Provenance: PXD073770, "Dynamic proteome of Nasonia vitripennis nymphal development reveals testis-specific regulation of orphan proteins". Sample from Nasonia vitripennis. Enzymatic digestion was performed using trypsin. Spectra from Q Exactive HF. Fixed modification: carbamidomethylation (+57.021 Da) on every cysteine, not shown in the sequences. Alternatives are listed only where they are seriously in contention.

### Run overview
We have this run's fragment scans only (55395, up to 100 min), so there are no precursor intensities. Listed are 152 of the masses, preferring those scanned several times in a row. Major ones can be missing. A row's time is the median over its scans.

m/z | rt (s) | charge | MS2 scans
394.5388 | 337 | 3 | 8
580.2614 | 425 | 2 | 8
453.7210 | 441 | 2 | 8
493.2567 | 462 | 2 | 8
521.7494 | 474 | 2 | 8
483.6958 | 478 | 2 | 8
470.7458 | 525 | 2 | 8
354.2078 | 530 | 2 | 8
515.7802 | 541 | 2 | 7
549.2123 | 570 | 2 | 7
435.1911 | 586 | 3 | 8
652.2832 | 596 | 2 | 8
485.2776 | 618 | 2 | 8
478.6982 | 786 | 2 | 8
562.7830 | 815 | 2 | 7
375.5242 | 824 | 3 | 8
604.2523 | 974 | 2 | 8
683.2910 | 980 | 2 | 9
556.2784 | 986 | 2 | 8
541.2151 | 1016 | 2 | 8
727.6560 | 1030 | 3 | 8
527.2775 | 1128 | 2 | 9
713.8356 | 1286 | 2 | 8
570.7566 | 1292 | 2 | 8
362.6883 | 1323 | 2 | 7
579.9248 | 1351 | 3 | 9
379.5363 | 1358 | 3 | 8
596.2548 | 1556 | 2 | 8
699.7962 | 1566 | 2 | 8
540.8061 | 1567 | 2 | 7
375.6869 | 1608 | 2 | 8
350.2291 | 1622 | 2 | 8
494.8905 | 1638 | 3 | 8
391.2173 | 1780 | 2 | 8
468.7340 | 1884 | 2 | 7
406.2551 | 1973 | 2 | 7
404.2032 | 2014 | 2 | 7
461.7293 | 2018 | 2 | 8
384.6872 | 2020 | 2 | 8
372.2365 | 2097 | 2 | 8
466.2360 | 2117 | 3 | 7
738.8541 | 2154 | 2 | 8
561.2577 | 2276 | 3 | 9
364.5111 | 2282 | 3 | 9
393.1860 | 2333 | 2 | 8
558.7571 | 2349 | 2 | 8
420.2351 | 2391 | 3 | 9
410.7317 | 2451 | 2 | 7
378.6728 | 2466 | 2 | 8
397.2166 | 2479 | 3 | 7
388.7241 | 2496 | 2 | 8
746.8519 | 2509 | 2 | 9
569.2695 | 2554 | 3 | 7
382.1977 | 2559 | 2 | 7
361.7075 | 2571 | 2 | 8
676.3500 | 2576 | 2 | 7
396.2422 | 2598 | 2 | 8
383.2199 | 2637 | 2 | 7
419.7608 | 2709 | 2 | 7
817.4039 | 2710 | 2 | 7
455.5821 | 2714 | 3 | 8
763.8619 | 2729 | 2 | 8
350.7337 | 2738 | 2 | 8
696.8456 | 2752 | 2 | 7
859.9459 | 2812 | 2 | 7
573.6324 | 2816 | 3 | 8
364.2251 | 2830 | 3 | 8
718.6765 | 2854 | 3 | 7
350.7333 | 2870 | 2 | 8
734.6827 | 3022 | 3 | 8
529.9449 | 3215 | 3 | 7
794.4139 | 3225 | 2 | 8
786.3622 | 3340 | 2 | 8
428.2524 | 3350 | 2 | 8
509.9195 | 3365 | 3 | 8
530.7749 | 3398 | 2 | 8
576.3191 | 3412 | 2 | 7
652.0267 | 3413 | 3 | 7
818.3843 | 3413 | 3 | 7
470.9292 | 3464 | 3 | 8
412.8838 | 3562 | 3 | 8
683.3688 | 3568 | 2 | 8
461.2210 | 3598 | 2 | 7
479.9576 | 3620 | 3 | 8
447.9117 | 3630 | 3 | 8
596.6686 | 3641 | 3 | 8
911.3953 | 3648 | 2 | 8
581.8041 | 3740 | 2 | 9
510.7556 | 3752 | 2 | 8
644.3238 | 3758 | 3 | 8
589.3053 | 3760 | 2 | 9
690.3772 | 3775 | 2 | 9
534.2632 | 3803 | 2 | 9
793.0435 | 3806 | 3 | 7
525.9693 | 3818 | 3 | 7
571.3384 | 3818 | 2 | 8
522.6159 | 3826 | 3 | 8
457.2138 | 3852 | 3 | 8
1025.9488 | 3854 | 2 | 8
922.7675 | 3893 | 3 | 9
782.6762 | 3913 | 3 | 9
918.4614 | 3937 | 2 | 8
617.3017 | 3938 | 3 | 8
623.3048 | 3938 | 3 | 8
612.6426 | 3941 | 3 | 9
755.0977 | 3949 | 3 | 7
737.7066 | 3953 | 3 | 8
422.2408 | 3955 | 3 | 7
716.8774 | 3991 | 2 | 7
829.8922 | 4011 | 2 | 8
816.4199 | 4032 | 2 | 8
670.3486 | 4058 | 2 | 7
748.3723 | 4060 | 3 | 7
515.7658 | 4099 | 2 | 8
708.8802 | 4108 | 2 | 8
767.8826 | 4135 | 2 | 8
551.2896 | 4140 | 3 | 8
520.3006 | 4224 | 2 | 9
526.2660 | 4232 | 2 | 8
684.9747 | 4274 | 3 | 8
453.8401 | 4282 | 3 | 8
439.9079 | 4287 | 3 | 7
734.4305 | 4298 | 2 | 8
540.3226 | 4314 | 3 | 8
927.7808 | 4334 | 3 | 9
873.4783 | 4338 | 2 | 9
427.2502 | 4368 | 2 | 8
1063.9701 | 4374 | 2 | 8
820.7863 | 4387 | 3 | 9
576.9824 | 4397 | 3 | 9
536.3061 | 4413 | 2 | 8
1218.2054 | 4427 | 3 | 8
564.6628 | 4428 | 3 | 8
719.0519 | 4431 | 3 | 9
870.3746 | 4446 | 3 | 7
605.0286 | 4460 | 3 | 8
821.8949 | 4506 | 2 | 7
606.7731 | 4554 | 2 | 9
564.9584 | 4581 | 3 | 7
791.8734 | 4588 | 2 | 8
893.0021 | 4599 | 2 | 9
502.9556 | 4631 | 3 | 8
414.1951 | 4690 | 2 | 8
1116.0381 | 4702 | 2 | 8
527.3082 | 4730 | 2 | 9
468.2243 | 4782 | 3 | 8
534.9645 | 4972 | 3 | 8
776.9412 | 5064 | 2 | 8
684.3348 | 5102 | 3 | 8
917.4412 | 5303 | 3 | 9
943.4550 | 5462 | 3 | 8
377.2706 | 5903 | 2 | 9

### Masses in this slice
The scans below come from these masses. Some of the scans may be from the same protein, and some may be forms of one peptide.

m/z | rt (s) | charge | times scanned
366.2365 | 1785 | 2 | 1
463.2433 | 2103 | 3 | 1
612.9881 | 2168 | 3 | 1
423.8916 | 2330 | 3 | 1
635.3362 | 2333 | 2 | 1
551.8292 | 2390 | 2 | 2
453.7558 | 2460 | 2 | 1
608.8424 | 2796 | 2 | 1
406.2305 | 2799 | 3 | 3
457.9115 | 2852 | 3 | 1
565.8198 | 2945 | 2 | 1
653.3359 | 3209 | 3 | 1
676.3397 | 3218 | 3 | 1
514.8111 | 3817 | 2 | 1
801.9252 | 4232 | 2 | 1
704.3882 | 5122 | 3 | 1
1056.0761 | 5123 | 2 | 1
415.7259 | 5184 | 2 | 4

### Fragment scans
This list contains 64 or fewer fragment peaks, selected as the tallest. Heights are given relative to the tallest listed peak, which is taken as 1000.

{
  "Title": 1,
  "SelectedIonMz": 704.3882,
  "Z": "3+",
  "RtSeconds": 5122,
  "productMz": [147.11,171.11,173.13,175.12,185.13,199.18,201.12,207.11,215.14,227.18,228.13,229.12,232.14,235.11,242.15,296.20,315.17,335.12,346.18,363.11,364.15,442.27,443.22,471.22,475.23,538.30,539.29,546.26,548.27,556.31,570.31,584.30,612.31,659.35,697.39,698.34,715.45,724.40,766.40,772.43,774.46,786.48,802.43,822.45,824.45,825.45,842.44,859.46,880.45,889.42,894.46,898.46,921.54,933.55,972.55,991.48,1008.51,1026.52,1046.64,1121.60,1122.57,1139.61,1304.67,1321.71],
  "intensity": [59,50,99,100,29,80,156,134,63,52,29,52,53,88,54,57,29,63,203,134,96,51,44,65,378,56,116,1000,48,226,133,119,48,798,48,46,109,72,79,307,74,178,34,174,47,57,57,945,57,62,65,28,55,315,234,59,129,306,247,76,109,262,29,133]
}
Ions assigned: 175.12: y1+; 232.14: y2+; 346.18: y3+; 475.23: y4+; 546.26: y5+; 659.35: y6+; 772.43: y7+; 859.46: y8+; 972.55: y9+; 171.11: b2+; 242.15: b3+; 442.27: b5+; 556.31: b6+; 724.40: b8+; 825.45: b9+; 1026.52: b11+; 1139.61: b12+; 842.44: y8-NH3+; 538.30: b6-H2O+; 539.29: b6-NH3+; 1008.51: b11-H2O+; 1121.60: b12-H2O+; 1122.57: b12-NH3+; 1321.71: b14-H2O+; 173.13: internal SL-CO; 185.13: internal LA; 199.18: internal LL-CO; 201.12: internal SL; 227.18: internal LL; 228.13: internal LN; 315.17: internal SLN; 471.22: internal PATSN; 584.30: internal PATSNL
Proposed sequence: IGASLNPATSNLLSLLAENGR
Confidence in the match: 99%
From: Oligomycin sensitivity conferral protein (100117146, A0A7M6UP33)

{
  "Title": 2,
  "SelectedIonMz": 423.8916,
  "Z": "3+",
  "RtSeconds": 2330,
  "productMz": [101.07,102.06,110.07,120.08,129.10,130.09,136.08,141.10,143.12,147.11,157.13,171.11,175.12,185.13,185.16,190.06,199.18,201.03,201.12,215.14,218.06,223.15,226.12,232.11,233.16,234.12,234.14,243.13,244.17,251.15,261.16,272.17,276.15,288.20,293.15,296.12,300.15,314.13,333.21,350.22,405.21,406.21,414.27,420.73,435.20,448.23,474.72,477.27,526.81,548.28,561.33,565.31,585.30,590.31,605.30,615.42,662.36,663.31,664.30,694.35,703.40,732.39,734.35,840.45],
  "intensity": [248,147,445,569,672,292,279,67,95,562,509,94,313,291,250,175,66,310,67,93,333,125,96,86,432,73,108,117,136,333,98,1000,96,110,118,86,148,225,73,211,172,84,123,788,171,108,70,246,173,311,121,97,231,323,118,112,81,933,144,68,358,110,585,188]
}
Ions assigned: 147.11: y1+; 276.15: y2+; 590.31: y5+; 703.40: y6+; 840.45: y7+; 420.73: y7++; 477.27: y8++; 526.81: y9++; 218.06: b2+; 129.10: y1-H2O+; 130.09: y1-NH3+; 190.06: a2+; 350.22: internal VLH; 102.06: imm(E); 110.07: imm(H)
Proposed sequence: GCVLHISNLEK
Confidence in the match: 99%
From: La protein homolog (100121050, A0A7M7IYU5)

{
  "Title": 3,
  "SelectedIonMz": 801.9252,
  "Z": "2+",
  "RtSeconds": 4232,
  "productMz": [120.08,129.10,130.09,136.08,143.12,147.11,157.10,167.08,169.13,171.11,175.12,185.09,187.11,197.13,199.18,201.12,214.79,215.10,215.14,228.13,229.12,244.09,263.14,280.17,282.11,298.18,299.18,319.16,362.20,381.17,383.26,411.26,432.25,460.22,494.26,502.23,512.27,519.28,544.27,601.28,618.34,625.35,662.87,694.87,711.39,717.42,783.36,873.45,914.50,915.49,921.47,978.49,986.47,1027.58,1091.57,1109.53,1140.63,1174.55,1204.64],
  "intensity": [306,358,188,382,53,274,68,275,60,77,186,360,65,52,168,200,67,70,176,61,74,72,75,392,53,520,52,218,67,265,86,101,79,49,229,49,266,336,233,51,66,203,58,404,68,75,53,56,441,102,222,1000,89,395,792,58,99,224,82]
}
Ions assigned: 147.11: y1+; 319.16: y3+; 432.25: y4+; 519.28: y5+; 618.34: y6+; 717.42: y7+; 921.47: y9+; 978.49: y10+; 1091.57: y11+; 1204.64: y12+; 694.87: y14++; 215.10: b2+; 512.27: b5+; 625.35: b6+; 129.10: y1-H2O+; 130.09: y1-NH3+; 1027.58: y11-CH4SO+; 381.17: b4-H2O+; 494.26: b5-H2O+; 187.11: a2+; 143.12: internal IG-CO; 157.10: internal PS-CO; 167.08: internal PS-H2O; 171.11: internal IG; 185.09: internal PS; 201.12: internal SI; 228.13: internal IGG; 280.17: internal PSI-H2O; 298.18: internal PSI; 411.26: internal PSII
Proposed sequence: VDPSIIGGM[+15.9949]VVSIGDK
Confidence in the match: 99%
From: Oligomycin sensitivity conferral protein (100117146, A0A7M6UP33)

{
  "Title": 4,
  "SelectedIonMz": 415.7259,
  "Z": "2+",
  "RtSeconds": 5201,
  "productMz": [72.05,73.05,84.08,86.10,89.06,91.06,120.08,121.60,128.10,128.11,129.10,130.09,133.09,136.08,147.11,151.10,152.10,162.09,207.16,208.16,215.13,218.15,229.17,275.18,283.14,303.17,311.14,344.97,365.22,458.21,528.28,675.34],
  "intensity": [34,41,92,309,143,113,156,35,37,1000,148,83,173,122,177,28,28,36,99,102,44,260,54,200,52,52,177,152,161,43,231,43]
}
Ions assigned: no assignments
Proposed sequence: none found

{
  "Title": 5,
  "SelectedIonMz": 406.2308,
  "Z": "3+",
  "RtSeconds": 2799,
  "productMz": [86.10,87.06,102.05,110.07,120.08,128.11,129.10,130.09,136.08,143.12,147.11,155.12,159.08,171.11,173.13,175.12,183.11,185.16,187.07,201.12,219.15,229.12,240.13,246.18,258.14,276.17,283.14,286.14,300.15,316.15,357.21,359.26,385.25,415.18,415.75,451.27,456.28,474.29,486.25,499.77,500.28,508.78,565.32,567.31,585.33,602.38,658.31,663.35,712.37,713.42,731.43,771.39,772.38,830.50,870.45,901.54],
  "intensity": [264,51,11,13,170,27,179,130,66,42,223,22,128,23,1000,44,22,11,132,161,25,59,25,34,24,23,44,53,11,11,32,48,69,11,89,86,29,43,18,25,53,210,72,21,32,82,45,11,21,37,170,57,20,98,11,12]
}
Ions assigned: 147.11: y1+; 246.18: y2+; 359.26: y3+; 474.29: y4+; 602.38: y5+; 731.43: y6+; 830.50: y7+; 415.75: y7++; 901.54: y8+; 451.27: y8++; 508.78: y9++; 201.12: b2+; 316.15: b3+; 486.25: b5+; 129.10: y1-H2O+; 130.09: y1-NH3+; 456.28: y4-H2O+; 713.42: y6-H2O+; 357.21: y6-H2O++; 499.77: y9-H2O++; 183.11: b2-H2O+; 173.13: a2+; 143.12: internal AV-CO; 159.08: internal DA-CO; 171.11: internal AV; 187.07: internal DA; 229.12: internal LD; 240.13: internal EK-H2O; 258.14: internal EK; 286.14: internal DAV; 300.15: internal LDA; 415.18: internal DAVE; 86.10: imm(L/I); 102.05: imm(E)
Proposed sequence: SLDAVEKDLVK
Confidence in the match: 99%
From: Oligomycin sensitivity conferral protein (100117146, A0A7M6UP33)

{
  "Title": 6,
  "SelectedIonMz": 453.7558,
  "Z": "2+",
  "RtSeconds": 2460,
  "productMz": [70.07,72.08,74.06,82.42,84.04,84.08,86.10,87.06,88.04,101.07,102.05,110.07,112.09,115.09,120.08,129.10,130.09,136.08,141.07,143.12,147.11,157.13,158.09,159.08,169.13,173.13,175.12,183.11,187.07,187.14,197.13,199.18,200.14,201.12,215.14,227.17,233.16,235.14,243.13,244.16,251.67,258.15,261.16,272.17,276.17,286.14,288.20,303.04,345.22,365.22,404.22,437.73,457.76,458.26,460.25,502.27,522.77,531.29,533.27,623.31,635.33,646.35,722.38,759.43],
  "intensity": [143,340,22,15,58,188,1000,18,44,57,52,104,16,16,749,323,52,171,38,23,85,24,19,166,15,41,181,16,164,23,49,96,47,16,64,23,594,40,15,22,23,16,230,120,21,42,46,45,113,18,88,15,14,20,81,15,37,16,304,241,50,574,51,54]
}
Ions assigned: 175.12: y1+; 276.17: y2+; 404.22: y3+; 533.27: y4+; 646.35: y5+; 759.43: y6+; 261.16: b2+; 158.09: y1-NH3+; 233.16: a2+; 199.18: internal LI-CO; 215.14: internal IE-CO; 227.17: internal LI; 243.13: internal IE; 74.06: imm(T); 84.04: imm(E-H2O); 86.10: imm(L/I); 101.07: imm(Q); 102.05: imm(E); 112.09: imm(R-NH3); 120.08: imm(F)
Proposed sequence: FLIEQTR
Confidence in the match: 99%
From: La protein homolog (100121050, A0A7M7IYU5)
Apparently also in the isolation window: DAVYDGLR, 2+, precursor 454.73. Ions: 187.07: b2+; 286.14: b3+; 288.20: y2+; 345.22: y3+; 460.25: y4+; 623.31: y5+; 722.38: y6+

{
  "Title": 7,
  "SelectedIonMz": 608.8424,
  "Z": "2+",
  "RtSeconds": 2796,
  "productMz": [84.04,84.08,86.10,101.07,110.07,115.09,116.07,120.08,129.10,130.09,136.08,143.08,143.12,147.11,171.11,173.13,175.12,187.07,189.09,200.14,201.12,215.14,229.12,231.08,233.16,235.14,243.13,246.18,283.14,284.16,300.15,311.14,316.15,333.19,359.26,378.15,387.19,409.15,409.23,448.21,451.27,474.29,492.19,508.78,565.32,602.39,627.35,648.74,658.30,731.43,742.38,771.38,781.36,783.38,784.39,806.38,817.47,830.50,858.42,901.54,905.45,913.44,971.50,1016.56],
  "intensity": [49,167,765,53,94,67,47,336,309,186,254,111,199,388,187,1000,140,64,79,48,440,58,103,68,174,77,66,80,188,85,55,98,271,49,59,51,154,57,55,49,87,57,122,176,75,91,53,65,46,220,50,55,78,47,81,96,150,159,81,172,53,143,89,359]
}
The same neutral mass as scan 5, at another charge and at about the same time. Shared peaks include that scan's y3+, y4+, y5+, y6+, y7+, y8+, y8++ and y9++.
Ions assigned: 147.11: y1+; 246.18: y2+; 359.26: y3+; 474.29: y4+; 602.39: y5+; 731.43: y6+; 830.50: y7+; 901.54: y8+; 451.27: y8++; 1016.56: y9+; 508.78: y9++; 565.32: y10++; 201.12: b2+; 316.15: b3+; 387.19: b4+; 858.42: b8+; 971.50: b9+; 129.10: y1-H2O+; 130.09: y1-NH3+; 173.13: a2+; 143.12: internal AV-CO; 171.11: internal AV; 187.07: internal DA; 229.12: internal LD; 300.15: internal LDA; 84.04: imm(E-H2O); 84.08: imm(K-NH3); 86.10: imm(L/I)
Proposed sequence: SLDAVEKDLVK
Confidence in the match: 99%
From: Oligomycin sensitivity conferral protein (100117146, A0A7M6UP33)

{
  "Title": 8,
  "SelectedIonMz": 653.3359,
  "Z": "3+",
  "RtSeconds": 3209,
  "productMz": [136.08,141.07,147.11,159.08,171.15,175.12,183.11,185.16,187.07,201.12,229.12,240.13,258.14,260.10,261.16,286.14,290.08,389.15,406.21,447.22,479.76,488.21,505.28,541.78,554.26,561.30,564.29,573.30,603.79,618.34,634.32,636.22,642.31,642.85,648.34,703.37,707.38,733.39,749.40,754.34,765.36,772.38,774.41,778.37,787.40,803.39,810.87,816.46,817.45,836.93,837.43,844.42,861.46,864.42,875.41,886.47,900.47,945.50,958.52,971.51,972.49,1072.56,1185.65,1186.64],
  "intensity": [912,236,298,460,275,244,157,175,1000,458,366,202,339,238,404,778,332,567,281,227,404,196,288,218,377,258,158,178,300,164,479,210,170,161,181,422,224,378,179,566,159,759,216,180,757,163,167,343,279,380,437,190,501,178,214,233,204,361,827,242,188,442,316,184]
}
Ions assigned: 147.11: y1+; 261.16: y2+; 447.22: y4+; 772.38: y7+; 900.47: y8+; 971.51: y9+; 1072.56: y10+; 1185.65: y11+; 642.85: y12++; 707.38: y13++; 787.40: y14++; 836.93: y15++; 886.47: y16++; 634.32: y17+++; 187.07: b2+; 286.14: b3+; 159.08: a2+; 258.14: a3+; 389.15: internal VCE; 488.21: internal EVVC; 837.43: y15++ isotope
Proposed sequence: GEVVCEVITAKPLDADNK
Confidence in the match: 99%
From: Oligomycin sensitivity conferral protein (100117146, A0A7M6UP33)

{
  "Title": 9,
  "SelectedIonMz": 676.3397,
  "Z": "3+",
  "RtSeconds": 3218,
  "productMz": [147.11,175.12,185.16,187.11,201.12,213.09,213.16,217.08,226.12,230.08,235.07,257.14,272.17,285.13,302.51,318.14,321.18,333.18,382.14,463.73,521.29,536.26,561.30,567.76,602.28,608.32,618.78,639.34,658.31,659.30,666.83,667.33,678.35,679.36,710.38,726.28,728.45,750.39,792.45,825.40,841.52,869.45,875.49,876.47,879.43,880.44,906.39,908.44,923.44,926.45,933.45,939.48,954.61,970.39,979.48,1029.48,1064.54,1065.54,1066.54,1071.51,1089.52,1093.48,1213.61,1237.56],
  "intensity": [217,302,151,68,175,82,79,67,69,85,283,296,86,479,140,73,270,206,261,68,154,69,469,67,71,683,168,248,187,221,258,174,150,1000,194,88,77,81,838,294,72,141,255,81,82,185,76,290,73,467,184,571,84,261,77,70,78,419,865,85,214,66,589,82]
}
Ions assigned: no assignments
Proposed sequence: unknown
Several fragments fit a peptide of similar m/z: KPDANIADTYM[+15.9949]LASTVSSK, 3+, precursor 676.67. Ions: 147.11: y1+; 321.18: y3+; 521.29: y5+; 608.32: y6+; 679.36: y7+; 710.38: b7+; 792.45: y8+; 926.45: b9+; 939.48: y9+; 1089.52: b10+

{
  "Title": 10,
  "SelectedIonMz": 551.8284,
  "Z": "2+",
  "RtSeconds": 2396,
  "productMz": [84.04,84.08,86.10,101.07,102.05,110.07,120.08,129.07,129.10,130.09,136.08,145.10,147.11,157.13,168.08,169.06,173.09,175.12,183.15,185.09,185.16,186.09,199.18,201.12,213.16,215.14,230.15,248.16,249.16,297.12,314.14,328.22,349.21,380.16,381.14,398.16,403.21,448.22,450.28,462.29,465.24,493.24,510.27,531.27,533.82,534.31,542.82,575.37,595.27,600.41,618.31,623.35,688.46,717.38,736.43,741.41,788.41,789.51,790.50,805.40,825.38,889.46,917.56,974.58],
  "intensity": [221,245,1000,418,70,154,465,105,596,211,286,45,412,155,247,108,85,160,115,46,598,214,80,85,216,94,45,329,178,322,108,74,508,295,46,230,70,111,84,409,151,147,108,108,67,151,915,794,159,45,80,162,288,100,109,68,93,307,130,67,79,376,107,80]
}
Ions assigned: 147.11: y1+; 248.16: y2+; 349.21: y3+; 462.29: y4+; 575.37: y5+; 688.46: y6+; 789.51: y7+; 917.56: y8+; 186.09: b2+; 314.14: b3+; 129.10: y1-H2O+; 130.09: y1-NH3+; 230.15: y2-H2O+; 450.28: y8-H2O++; 168.08: b2-H2O+; 169.06: b2-NH3+; 297.12: b3-NH3+; 398.16: b4-NH3+; 510.27: b5-H2O+; 623.35: b6-H2O+; 736.43: b7-H2O+; 101.07: a1+; 542.82: parent-H2O++; 215.14: internal TI; 328.22: internal TIL; 84.04: imm(Q-NH3); 84.08: imm(K-NH3); 86.10: imm(L/I)
Proposed sequence: QGQTILLTTK
Confidence in the match: 99%
From: Oligomycin sensitivity conferral protein (100117146, A0A7M6UP33)

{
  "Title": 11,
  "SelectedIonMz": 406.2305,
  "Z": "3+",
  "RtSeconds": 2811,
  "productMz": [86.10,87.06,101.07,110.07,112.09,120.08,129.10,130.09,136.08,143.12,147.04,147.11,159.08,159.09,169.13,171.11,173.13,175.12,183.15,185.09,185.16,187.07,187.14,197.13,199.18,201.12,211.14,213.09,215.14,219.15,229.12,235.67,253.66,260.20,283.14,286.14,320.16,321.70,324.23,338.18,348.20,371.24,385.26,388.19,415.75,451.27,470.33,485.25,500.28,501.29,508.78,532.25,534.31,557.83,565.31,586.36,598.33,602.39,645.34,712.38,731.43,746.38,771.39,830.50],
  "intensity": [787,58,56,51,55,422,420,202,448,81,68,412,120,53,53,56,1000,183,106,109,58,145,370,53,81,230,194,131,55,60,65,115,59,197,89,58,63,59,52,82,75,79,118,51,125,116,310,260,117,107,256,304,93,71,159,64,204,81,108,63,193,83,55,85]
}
The same neutral mass as scan 7, in a different charge state and at about the same time. Shared peaks include scan 7's b2+, y1+, y5+, y6+, y7+, y8++ and y9++.
Ions assigned: 147.11: y1+; 602.39: y5+; 731.43: y6+; 830.50: y7+; 415.75: y7++; 451.27: y8++; 508.78: y9++; 201.12: b2+; 129.10: y1-H2O+; 130.09: y1-NH3+; 173.13: a2+; 286.14: internal DAV; 86.10: imm(L/I)
Proposed sequence: SLDAVEKDLVK
Confidence in the match: 98%
From: Oligomycin sensitivity conferral protein (100117146, A0A7M6UP33)

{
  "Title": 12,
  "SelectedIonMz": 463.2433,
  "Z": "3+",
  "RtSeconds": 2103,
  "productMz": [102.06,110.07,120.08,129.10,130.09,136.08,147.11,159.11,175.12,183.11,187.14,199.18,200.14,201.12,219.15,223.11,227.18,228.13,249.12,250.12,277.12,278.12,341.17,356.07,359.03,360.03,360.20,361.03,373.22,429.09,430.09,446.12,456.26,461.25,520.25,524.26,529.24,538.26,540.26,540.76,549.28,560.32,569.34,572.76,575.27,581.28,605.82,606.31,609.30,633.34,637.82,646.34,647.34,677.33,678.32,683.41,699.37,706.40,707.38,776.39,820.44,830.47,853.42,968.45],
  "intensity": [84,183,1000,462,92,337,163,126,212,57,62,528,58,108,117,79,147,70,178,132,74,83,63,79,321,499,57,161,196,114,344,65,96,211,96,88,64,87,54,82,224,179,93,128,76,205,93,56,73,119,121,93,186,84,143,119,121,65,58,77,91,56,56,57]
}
Ions assigned: 175.12: y1+; 373.22: y3+; 520.25: y4+; 633.34: y5+; 524.26: y8++; 581.28: y9++; 637.82: y10++; 227.18: b2+; 456.26: y4-CH4SO+; 569.34: y5-CH4SO+; 706.40: y6-CH4SO+; 820.44: y7-CH4SO+; 549.28: y9-CH4SO++; 572.76: y9-NH3++; 199.18: a2+; 110.07: imm(H); 136.08: imm(Y)
Proposed sequence: ILNYNHLM[+15.9949]PTR
Confidence in the match: 99%
From: 60S ribosomal protein L27 (100114558, A0A7M7G4V9)

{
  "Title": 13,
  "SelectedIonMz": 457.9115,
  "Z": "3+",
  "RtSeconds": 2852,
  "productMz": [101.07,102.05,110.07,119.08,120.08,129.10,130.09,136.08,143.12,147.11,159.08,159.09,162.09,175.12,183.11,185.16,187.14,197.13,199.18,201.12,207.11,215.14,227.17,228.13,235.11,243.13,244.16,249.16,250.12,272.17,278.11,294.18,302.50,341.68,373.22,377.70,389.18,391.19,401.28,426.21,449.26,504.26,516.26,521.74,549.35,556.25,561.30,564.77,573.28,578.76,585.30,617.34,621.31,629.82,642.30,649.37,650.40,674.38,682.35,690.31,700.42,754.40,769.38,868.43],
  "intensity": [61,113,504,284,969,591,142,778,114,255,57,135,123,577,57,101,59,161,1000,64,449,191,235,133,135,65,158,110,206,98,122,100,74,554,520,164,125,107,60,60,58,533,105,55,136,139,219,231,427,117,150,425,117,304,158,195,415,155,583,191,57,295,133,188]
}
Compared with scan 12, the neutral mass is about 16.00 Da lighter. Shared peaks include scan 12's b2+, y1+ and y3+. Moved by the same mass, divided by the ion's charge: scan 12's y4+ to 504.26, y5+ to 617.34, y8++ to 516.26, y9++ to 573.28, y10++ to 629.82.
Ions assigned: 175.12: y1+; 373.22: y3+; 504.26: y4+; 617.34: y5+; 754.40: y6+; 377.70: y6++; 516.26: y8++; 573.28: y9++; 629.82: y10++; 227.17: b2+; 426.21: y7-NH3++; 564.77: y9-NH3++; 621.31: y10-NH3++; 199.18: a2+; 228.13: internal LN; 250.12: internal NY-CO; 278.11: internal NY; 110.07: imm(H); 136.08: imm(Y)
Proposed sequence: ILNYNHLMPTR
Confidence in the match: 99%
From: 60S ribosomal protein L27 (100114558, A0A7M7G4V9)

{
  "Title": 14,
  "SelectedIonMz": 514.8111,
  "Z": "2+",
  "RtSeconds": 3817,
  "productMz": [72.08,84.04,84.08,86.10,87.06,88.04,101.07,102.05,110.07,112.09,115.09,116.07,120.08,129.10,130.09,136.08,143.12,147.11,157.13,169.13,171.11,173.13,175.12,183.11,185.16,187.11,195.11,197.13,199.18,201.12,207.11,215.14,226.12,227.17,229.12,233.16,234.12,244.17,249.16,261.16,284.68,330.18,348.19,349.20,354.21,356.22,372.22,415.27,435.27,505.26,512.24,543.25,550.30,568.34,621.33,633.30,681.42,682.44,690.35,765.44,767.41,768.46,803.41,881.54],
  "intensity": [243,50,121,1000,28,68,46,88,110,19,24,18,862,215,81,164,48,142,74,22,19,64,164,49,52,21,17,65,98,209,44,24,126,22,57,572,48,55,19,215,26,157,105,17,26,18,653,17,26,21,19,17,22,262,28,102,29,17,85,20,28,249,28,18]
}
Ions assigned: 147.11: y1+; 372.22: y3+; 568.34: y5+; 284.68: y5++; 681.42: y6+; 768.46: y7+; 881.54: y8+; 261.16: b2+; 348.19: b3+; 129.10: y1-H2O+; 130.09: y1-NH3+; 354.21: y3-H2O+; 330.18: b3-H2O+; 233.16: a2+; 169.13: internal PV-CO; 173.13: internal LS-CO; 183.11: internal LS-H2O; 197.13: internal PV; 201.12: internal LS; 226.12: internal PQ; 72.08: imm(V); 84.04: imm(Q-NH3); 84.08: imm(K-NH3); 86.10: imm(L/I); 101.07: imm(Q); 120.08: imm(F)
Proposed sequence: FLSLPVPQK
Confidence in the match: 99%
From: C-type lectin domain-containing protein (100119467, A0A7M7G9T7)

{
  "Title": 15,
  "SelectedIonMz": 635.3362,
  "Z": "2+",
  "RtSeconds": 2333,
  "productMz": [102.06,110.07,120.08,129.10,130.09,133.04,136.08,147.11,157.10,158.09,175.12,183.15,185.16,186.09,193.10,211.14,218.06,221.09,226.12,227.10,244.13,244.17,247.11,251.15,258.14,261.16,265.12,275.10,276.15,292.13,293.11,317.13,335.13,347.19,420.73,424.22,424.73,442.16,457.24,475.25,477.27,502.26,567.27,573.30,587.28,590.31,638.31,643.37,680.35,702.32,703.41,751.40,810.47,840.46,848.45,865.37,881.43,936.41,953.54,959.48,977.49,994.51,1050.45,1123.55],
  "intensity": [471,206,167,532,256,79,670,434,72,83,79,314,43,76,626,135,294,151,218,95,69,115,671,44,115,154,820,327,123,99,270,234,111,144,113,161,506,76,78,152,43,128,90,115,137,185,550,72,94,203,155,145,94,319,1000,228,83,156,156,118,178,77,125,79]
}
Same neutral mass as scan 2, in a different charge state and at about the same time. Recurring here: scan 2's b2+, y1+, y2+, y5+, y7+, y7++ and y8++.
Ions assigned: 147.11: y1+; 276.15: y2+; 590.31: y5+; 840.46: y7+; 420.73: y7++; 953.54: y8+; 477.27: y8++; 218.06: b2+; 317.13: b3+; 567.27: b5+; 680.35: b6+; 881.43: b8+; 994.51: b9+; 1123.55: b10+; 129.10: y1-H2O+; 130.09: y1-NH3+; 258.14: y2-H2O+; 573.30: y5-NH3+; 977.49: b9-NH3+; 102.06: imm(E); 110.07: imm(H); 133.04: imm(C(cam))
Proposed sequence: GCVLHISNLEK
Confidence in the match: 99%
From: La protein homolog (100121050, A0A7M7IYU5)
Apparently also in the isolation window: GYNAYDYYNK, 2+, precursor 635.77. Ions: 221.09: b2+; 261.16: y2+; 335.13: b3+; 424.22: y3+; 587.28: y4+; 865.37: y6+; 936.41: y7+; 1050.45: y8+

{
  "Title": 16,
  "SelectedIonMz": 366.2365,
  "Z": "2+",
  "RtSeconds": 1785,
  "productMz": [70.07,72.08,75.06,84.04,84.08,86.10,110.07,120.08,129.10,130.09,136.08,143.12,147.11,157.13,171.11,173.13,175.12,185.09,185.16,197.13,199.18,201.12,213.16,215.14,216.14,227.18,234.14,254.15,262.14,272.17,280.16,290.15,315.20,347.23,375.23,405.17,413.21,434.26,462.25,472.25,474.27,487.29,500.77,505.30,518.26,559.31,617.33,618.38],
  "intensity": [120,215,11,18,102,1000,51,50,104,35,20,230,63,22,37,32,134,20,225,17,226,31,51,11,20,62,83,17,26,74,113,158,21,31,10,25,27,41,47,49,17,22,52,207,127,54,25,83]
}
Ions assigned: 147.11: y1+; 234.14: y2+; 347.23: y3+; 434.26: y4+; 505.30: y5+; 618.38: y6+; 227.18: b2+; 129.10: y1-H2O+; 130.09: y1-NH3+; 216.14: y2-H2O+; 487.29: y5-H2O+; 199.18: a2+; 173.13: internal SL-CO; 201.12: internal SL; 84.08: imm(K-NH3); 86.10: imm(L/I)
Proposed sequence: ILASLSK
Confidence in the match: 99%
From: La protein homolog (100121050, A0A7M7IYU5)

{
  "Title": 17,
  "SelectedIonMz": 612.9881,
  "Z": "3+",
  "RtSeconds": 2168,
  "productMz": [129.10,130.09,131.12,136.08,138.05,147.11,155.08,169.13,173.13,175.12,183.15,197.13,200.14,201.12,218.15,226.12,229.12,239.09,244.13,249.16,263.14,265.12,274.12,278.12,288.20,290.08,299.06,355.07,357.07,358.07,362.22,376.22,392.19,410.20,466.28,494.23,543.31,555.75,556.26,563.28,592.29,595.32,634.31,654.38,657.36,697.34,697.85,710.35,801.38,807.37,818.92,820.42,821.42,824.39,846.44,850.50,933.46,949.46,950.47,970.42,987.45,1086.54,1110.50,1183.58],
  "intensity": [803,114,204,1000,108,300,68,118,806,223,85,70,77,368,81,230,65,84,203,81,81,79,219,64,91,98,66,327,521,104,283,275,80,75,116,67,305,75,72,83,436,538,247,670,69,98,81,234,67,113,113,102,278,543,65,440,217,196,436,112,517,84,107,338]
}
Ions assigned: 147.11: y1+; 466.28: y3+; 595.32: y4+; 710.35: y5+; 824.39: y6+; 987.45: y7+; 494.23: y7++; 1183.58: y9+; 592.29: y9++; 818.92: y13++; 201.12: b2+; 654.38: b6+; 376.22: b7++; 850.50: b8+; 129.10: y1-H2O+; 130.09: y1-NH3+; 807.37: y6-NH3+; 970.42: y7-NH3+; 173.13: a2+; 169.13: internal PV-CO; 197.13: internal PV; 229.12: internal LD; 244.13: internal DK; 263.14: internal VY; 278.12: internal YN; 136.08: imm(Y)
Proposed sequence: SLDKPLPVYNDEYRK
Confidence in the match: 99%
From: La protein homolog (100121050, A0A7M7IYU5)

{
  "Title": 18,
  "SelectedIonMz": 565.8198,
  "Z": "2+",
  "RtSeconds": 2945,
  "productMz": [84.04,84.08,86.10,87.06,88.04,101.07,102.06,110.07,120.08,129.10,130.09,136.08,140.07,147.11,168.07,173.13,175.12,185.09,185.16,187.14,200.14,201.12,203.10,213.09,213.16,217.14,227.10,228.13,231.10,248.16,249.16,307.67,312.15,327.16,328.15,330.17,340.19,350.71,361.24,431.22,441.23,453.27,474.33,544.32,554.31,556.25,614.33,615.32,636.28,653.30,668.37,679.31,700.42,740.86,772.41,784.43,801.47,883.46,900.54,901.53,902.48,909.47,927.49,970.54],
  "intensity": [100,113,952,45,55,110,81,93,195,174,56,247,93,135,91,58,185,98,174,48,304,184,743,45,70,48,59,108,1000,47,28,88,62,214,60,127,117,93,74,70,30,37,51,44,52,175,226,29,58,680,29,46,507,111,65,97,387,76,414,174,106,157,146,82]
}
Ions assigned: 147.11: y1+; 248.16: y2+; 361.24: y3+; 474.33: y4+; 700.42: y6+; 350.71: y6++; 801.47: y7+; 900.54: y8+; 231.10: b2+; 330.17: b3+; 129.10: y1-H2O+; 130.09: y1-NH3+; 213.09: b2-H2O+; 312.15: b3-H2O+; 203.10: a2+; 173.13: internal VT-CO; 201.12: internal VT; 227.10: internal PE; 340.19: internal PEL; 441.23: internal TPEL; 453.27: internal PELL; 554.31: internal PELLT; 84.04: imm(E-H2O); 84.08: imm(K-NH3); 86.10: imm(L/I); 102.06: imm(E)
Proposed sequence: TEVTPELLTK
Confidence in the match: 99%
From: La protein homolog (100121050, A0A7M7IYU5)
Apparently also in the isolation window: VLSRPDASTLPSMYR, 3+, precursor 564.96. Ions: 175.12: y1+; 213.16: b2+; 556.25: y4+; 653.30: y5+; 668.37: b6+; 927.49: b9+

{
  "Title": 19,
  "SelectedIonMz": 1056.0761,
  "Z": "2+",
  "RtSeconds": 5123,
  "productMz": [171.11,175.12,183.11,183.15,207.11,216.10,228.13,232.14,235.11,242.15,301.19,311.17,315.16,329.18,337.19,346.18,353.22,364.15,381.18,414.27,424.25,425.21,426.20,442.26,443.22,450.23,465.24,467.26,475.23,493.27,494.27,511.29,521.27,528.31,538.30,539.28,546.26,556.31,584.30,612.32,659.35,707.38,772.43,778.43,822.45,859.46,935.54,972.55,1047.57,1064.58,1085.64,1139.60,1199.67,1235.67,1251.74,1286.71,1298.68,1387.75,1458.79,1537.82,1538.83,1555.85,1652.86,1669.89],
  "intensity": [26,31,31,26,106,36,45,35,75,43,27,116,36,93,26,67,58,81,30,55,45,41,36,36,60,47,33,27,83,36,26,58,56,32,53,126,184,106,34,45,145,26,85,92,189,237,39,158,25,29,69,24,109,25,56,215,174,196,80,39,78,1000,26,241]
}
Same neutral mass as scan 1, in a different charge state and at about the same time. Recurring here: scan 1's y2+, y3+, y4+, y5+, y6+, y7+, y8+ and y9+.
Ions assigned: 175.12: y1+; 232.14: y2+; 346.18: y3+; 475.23: y4+; 546.26: y5+; 659.35: y6+; 772.43: y7+; 859.46: y8+; 972.55: y9+; 1085.64: y10+; 1199.67: y11+; 1286.71: y12+; 1387.75: y13+; 1458.79: y14+; 1555.85: y15+; 778.43: y15++; 1669.89: y16+; 171.11: b2+; 242.15: b3+; 329.18: b4+; 442.26: b5+; 556.31: b6+; 1139.60: b12+; 1537.82: y15-H2O+; 1538.83: y15-NH3+; 1652.86: y16-NH3+; 311.17: b4-H2O+; 424.25: b5-H2O+; 538.30: b6-H2O+; 539.28: b6-NH3+; 707.38: b8-NH3+; 1235.67: b13-NH3+; 301.19: a4+; 414.27: a5+; 528.31: a6+; 1047.57: parent-NH3++; 216.10: internal GAS; 228.13: internal LN; 315.16: internal SLN; 584.30: internal PATSNL
Proposed sequence: IGASLNPATSNLLSLLAENGR
Confidence in the match: 99%
From: Oligomycin sensitivity conferral protein (100117146, A0A7M6UP33)

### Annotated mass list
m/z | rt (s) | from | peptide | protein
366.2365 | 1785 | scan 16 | ILASLSK | La protein homolog (A0A7M7IYU5)
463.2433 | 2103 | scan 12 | ILNYNHLM[+15.9949]PTR | 60S ribosomal protein L27 (A0A7M7G4V9)
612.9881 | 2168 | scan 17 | SLDKPLPVYNDEYRK | La protein homolog (A0A7M7IYU5)
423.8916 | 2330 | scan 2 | GCVLHISNLEK | La protein homolog (A0A7M7IYU5)
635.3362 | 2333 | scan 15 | GCVLHISNLEK | La protein homolog (A0A7M7IYU5)
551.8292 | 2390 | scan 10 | QGQTILLTTK | Oligomycin sensitivity conferral protein (A0A7M6UP33)
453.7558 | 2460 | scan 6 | FLIEQTR | La protein homolog (A0A7M7IYU5)
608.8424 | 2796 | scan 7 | SLDAVEKDLVK | Oligomycin sensitivity conferral protein (A0A7M6UP33)
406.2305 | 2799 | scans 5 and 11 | SLDAVEKDLVK | Oligomycin sensitivity conferral protein (A0A7M6UP33)
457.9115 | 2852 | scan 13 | ILNYNHLMPTR | 60S ribosomal protein L27 (A0A7M7G4V9)
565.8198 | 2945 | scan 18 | TEVTPELLTK | La protein homolog (A0A7M7IYU5)
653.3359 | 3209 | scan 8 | GEVVCEVITAKPLDADNK | Oligomycin sensitivity conferral protein (A0A7M6UP33)
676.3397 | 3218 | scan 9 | unknown | -
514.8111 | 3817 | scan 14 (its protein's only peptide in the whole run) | FLSLPVPQK | C-type lectin domain-containing protein (A0A7M7G9T7) (rests on one peptide)
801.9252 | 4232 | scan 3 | VDPSIIGGM[+15.9949]VVSIGDK | Oligomycin sensitivity conferral protein (A0A7M6UP33)
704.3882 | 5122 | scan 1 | IGASLNPATSNLLSLLAENGR | Oligomycin sensitivity conferral protein (A0A7M6UP33)
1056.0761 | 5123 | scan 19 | IGASLNPATSNLLSLLAENGR | Oligomycin sensitivity conferral protein (A0A7M6UP33)
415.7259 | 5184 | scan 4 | unknown | -

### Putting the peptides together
- Scans 1, 3, 5, 7, 8, 10, 11 and 19: 5 peptides of Oligomycin sensitivity conferral protein (100117146, A0A7M6UP33). These scans cover residues 49-59, 91-111, 131-148 and 161-186 of its 207 residues.
- Scans 2, 6, 15, 16, 17 and 18: 5 peptides of La protein homolog (100121050, A0A7M7IYU5). These scans cover residues 61-70, 89-95, 111-117, 144-158 and 286-296 of its 414 residues.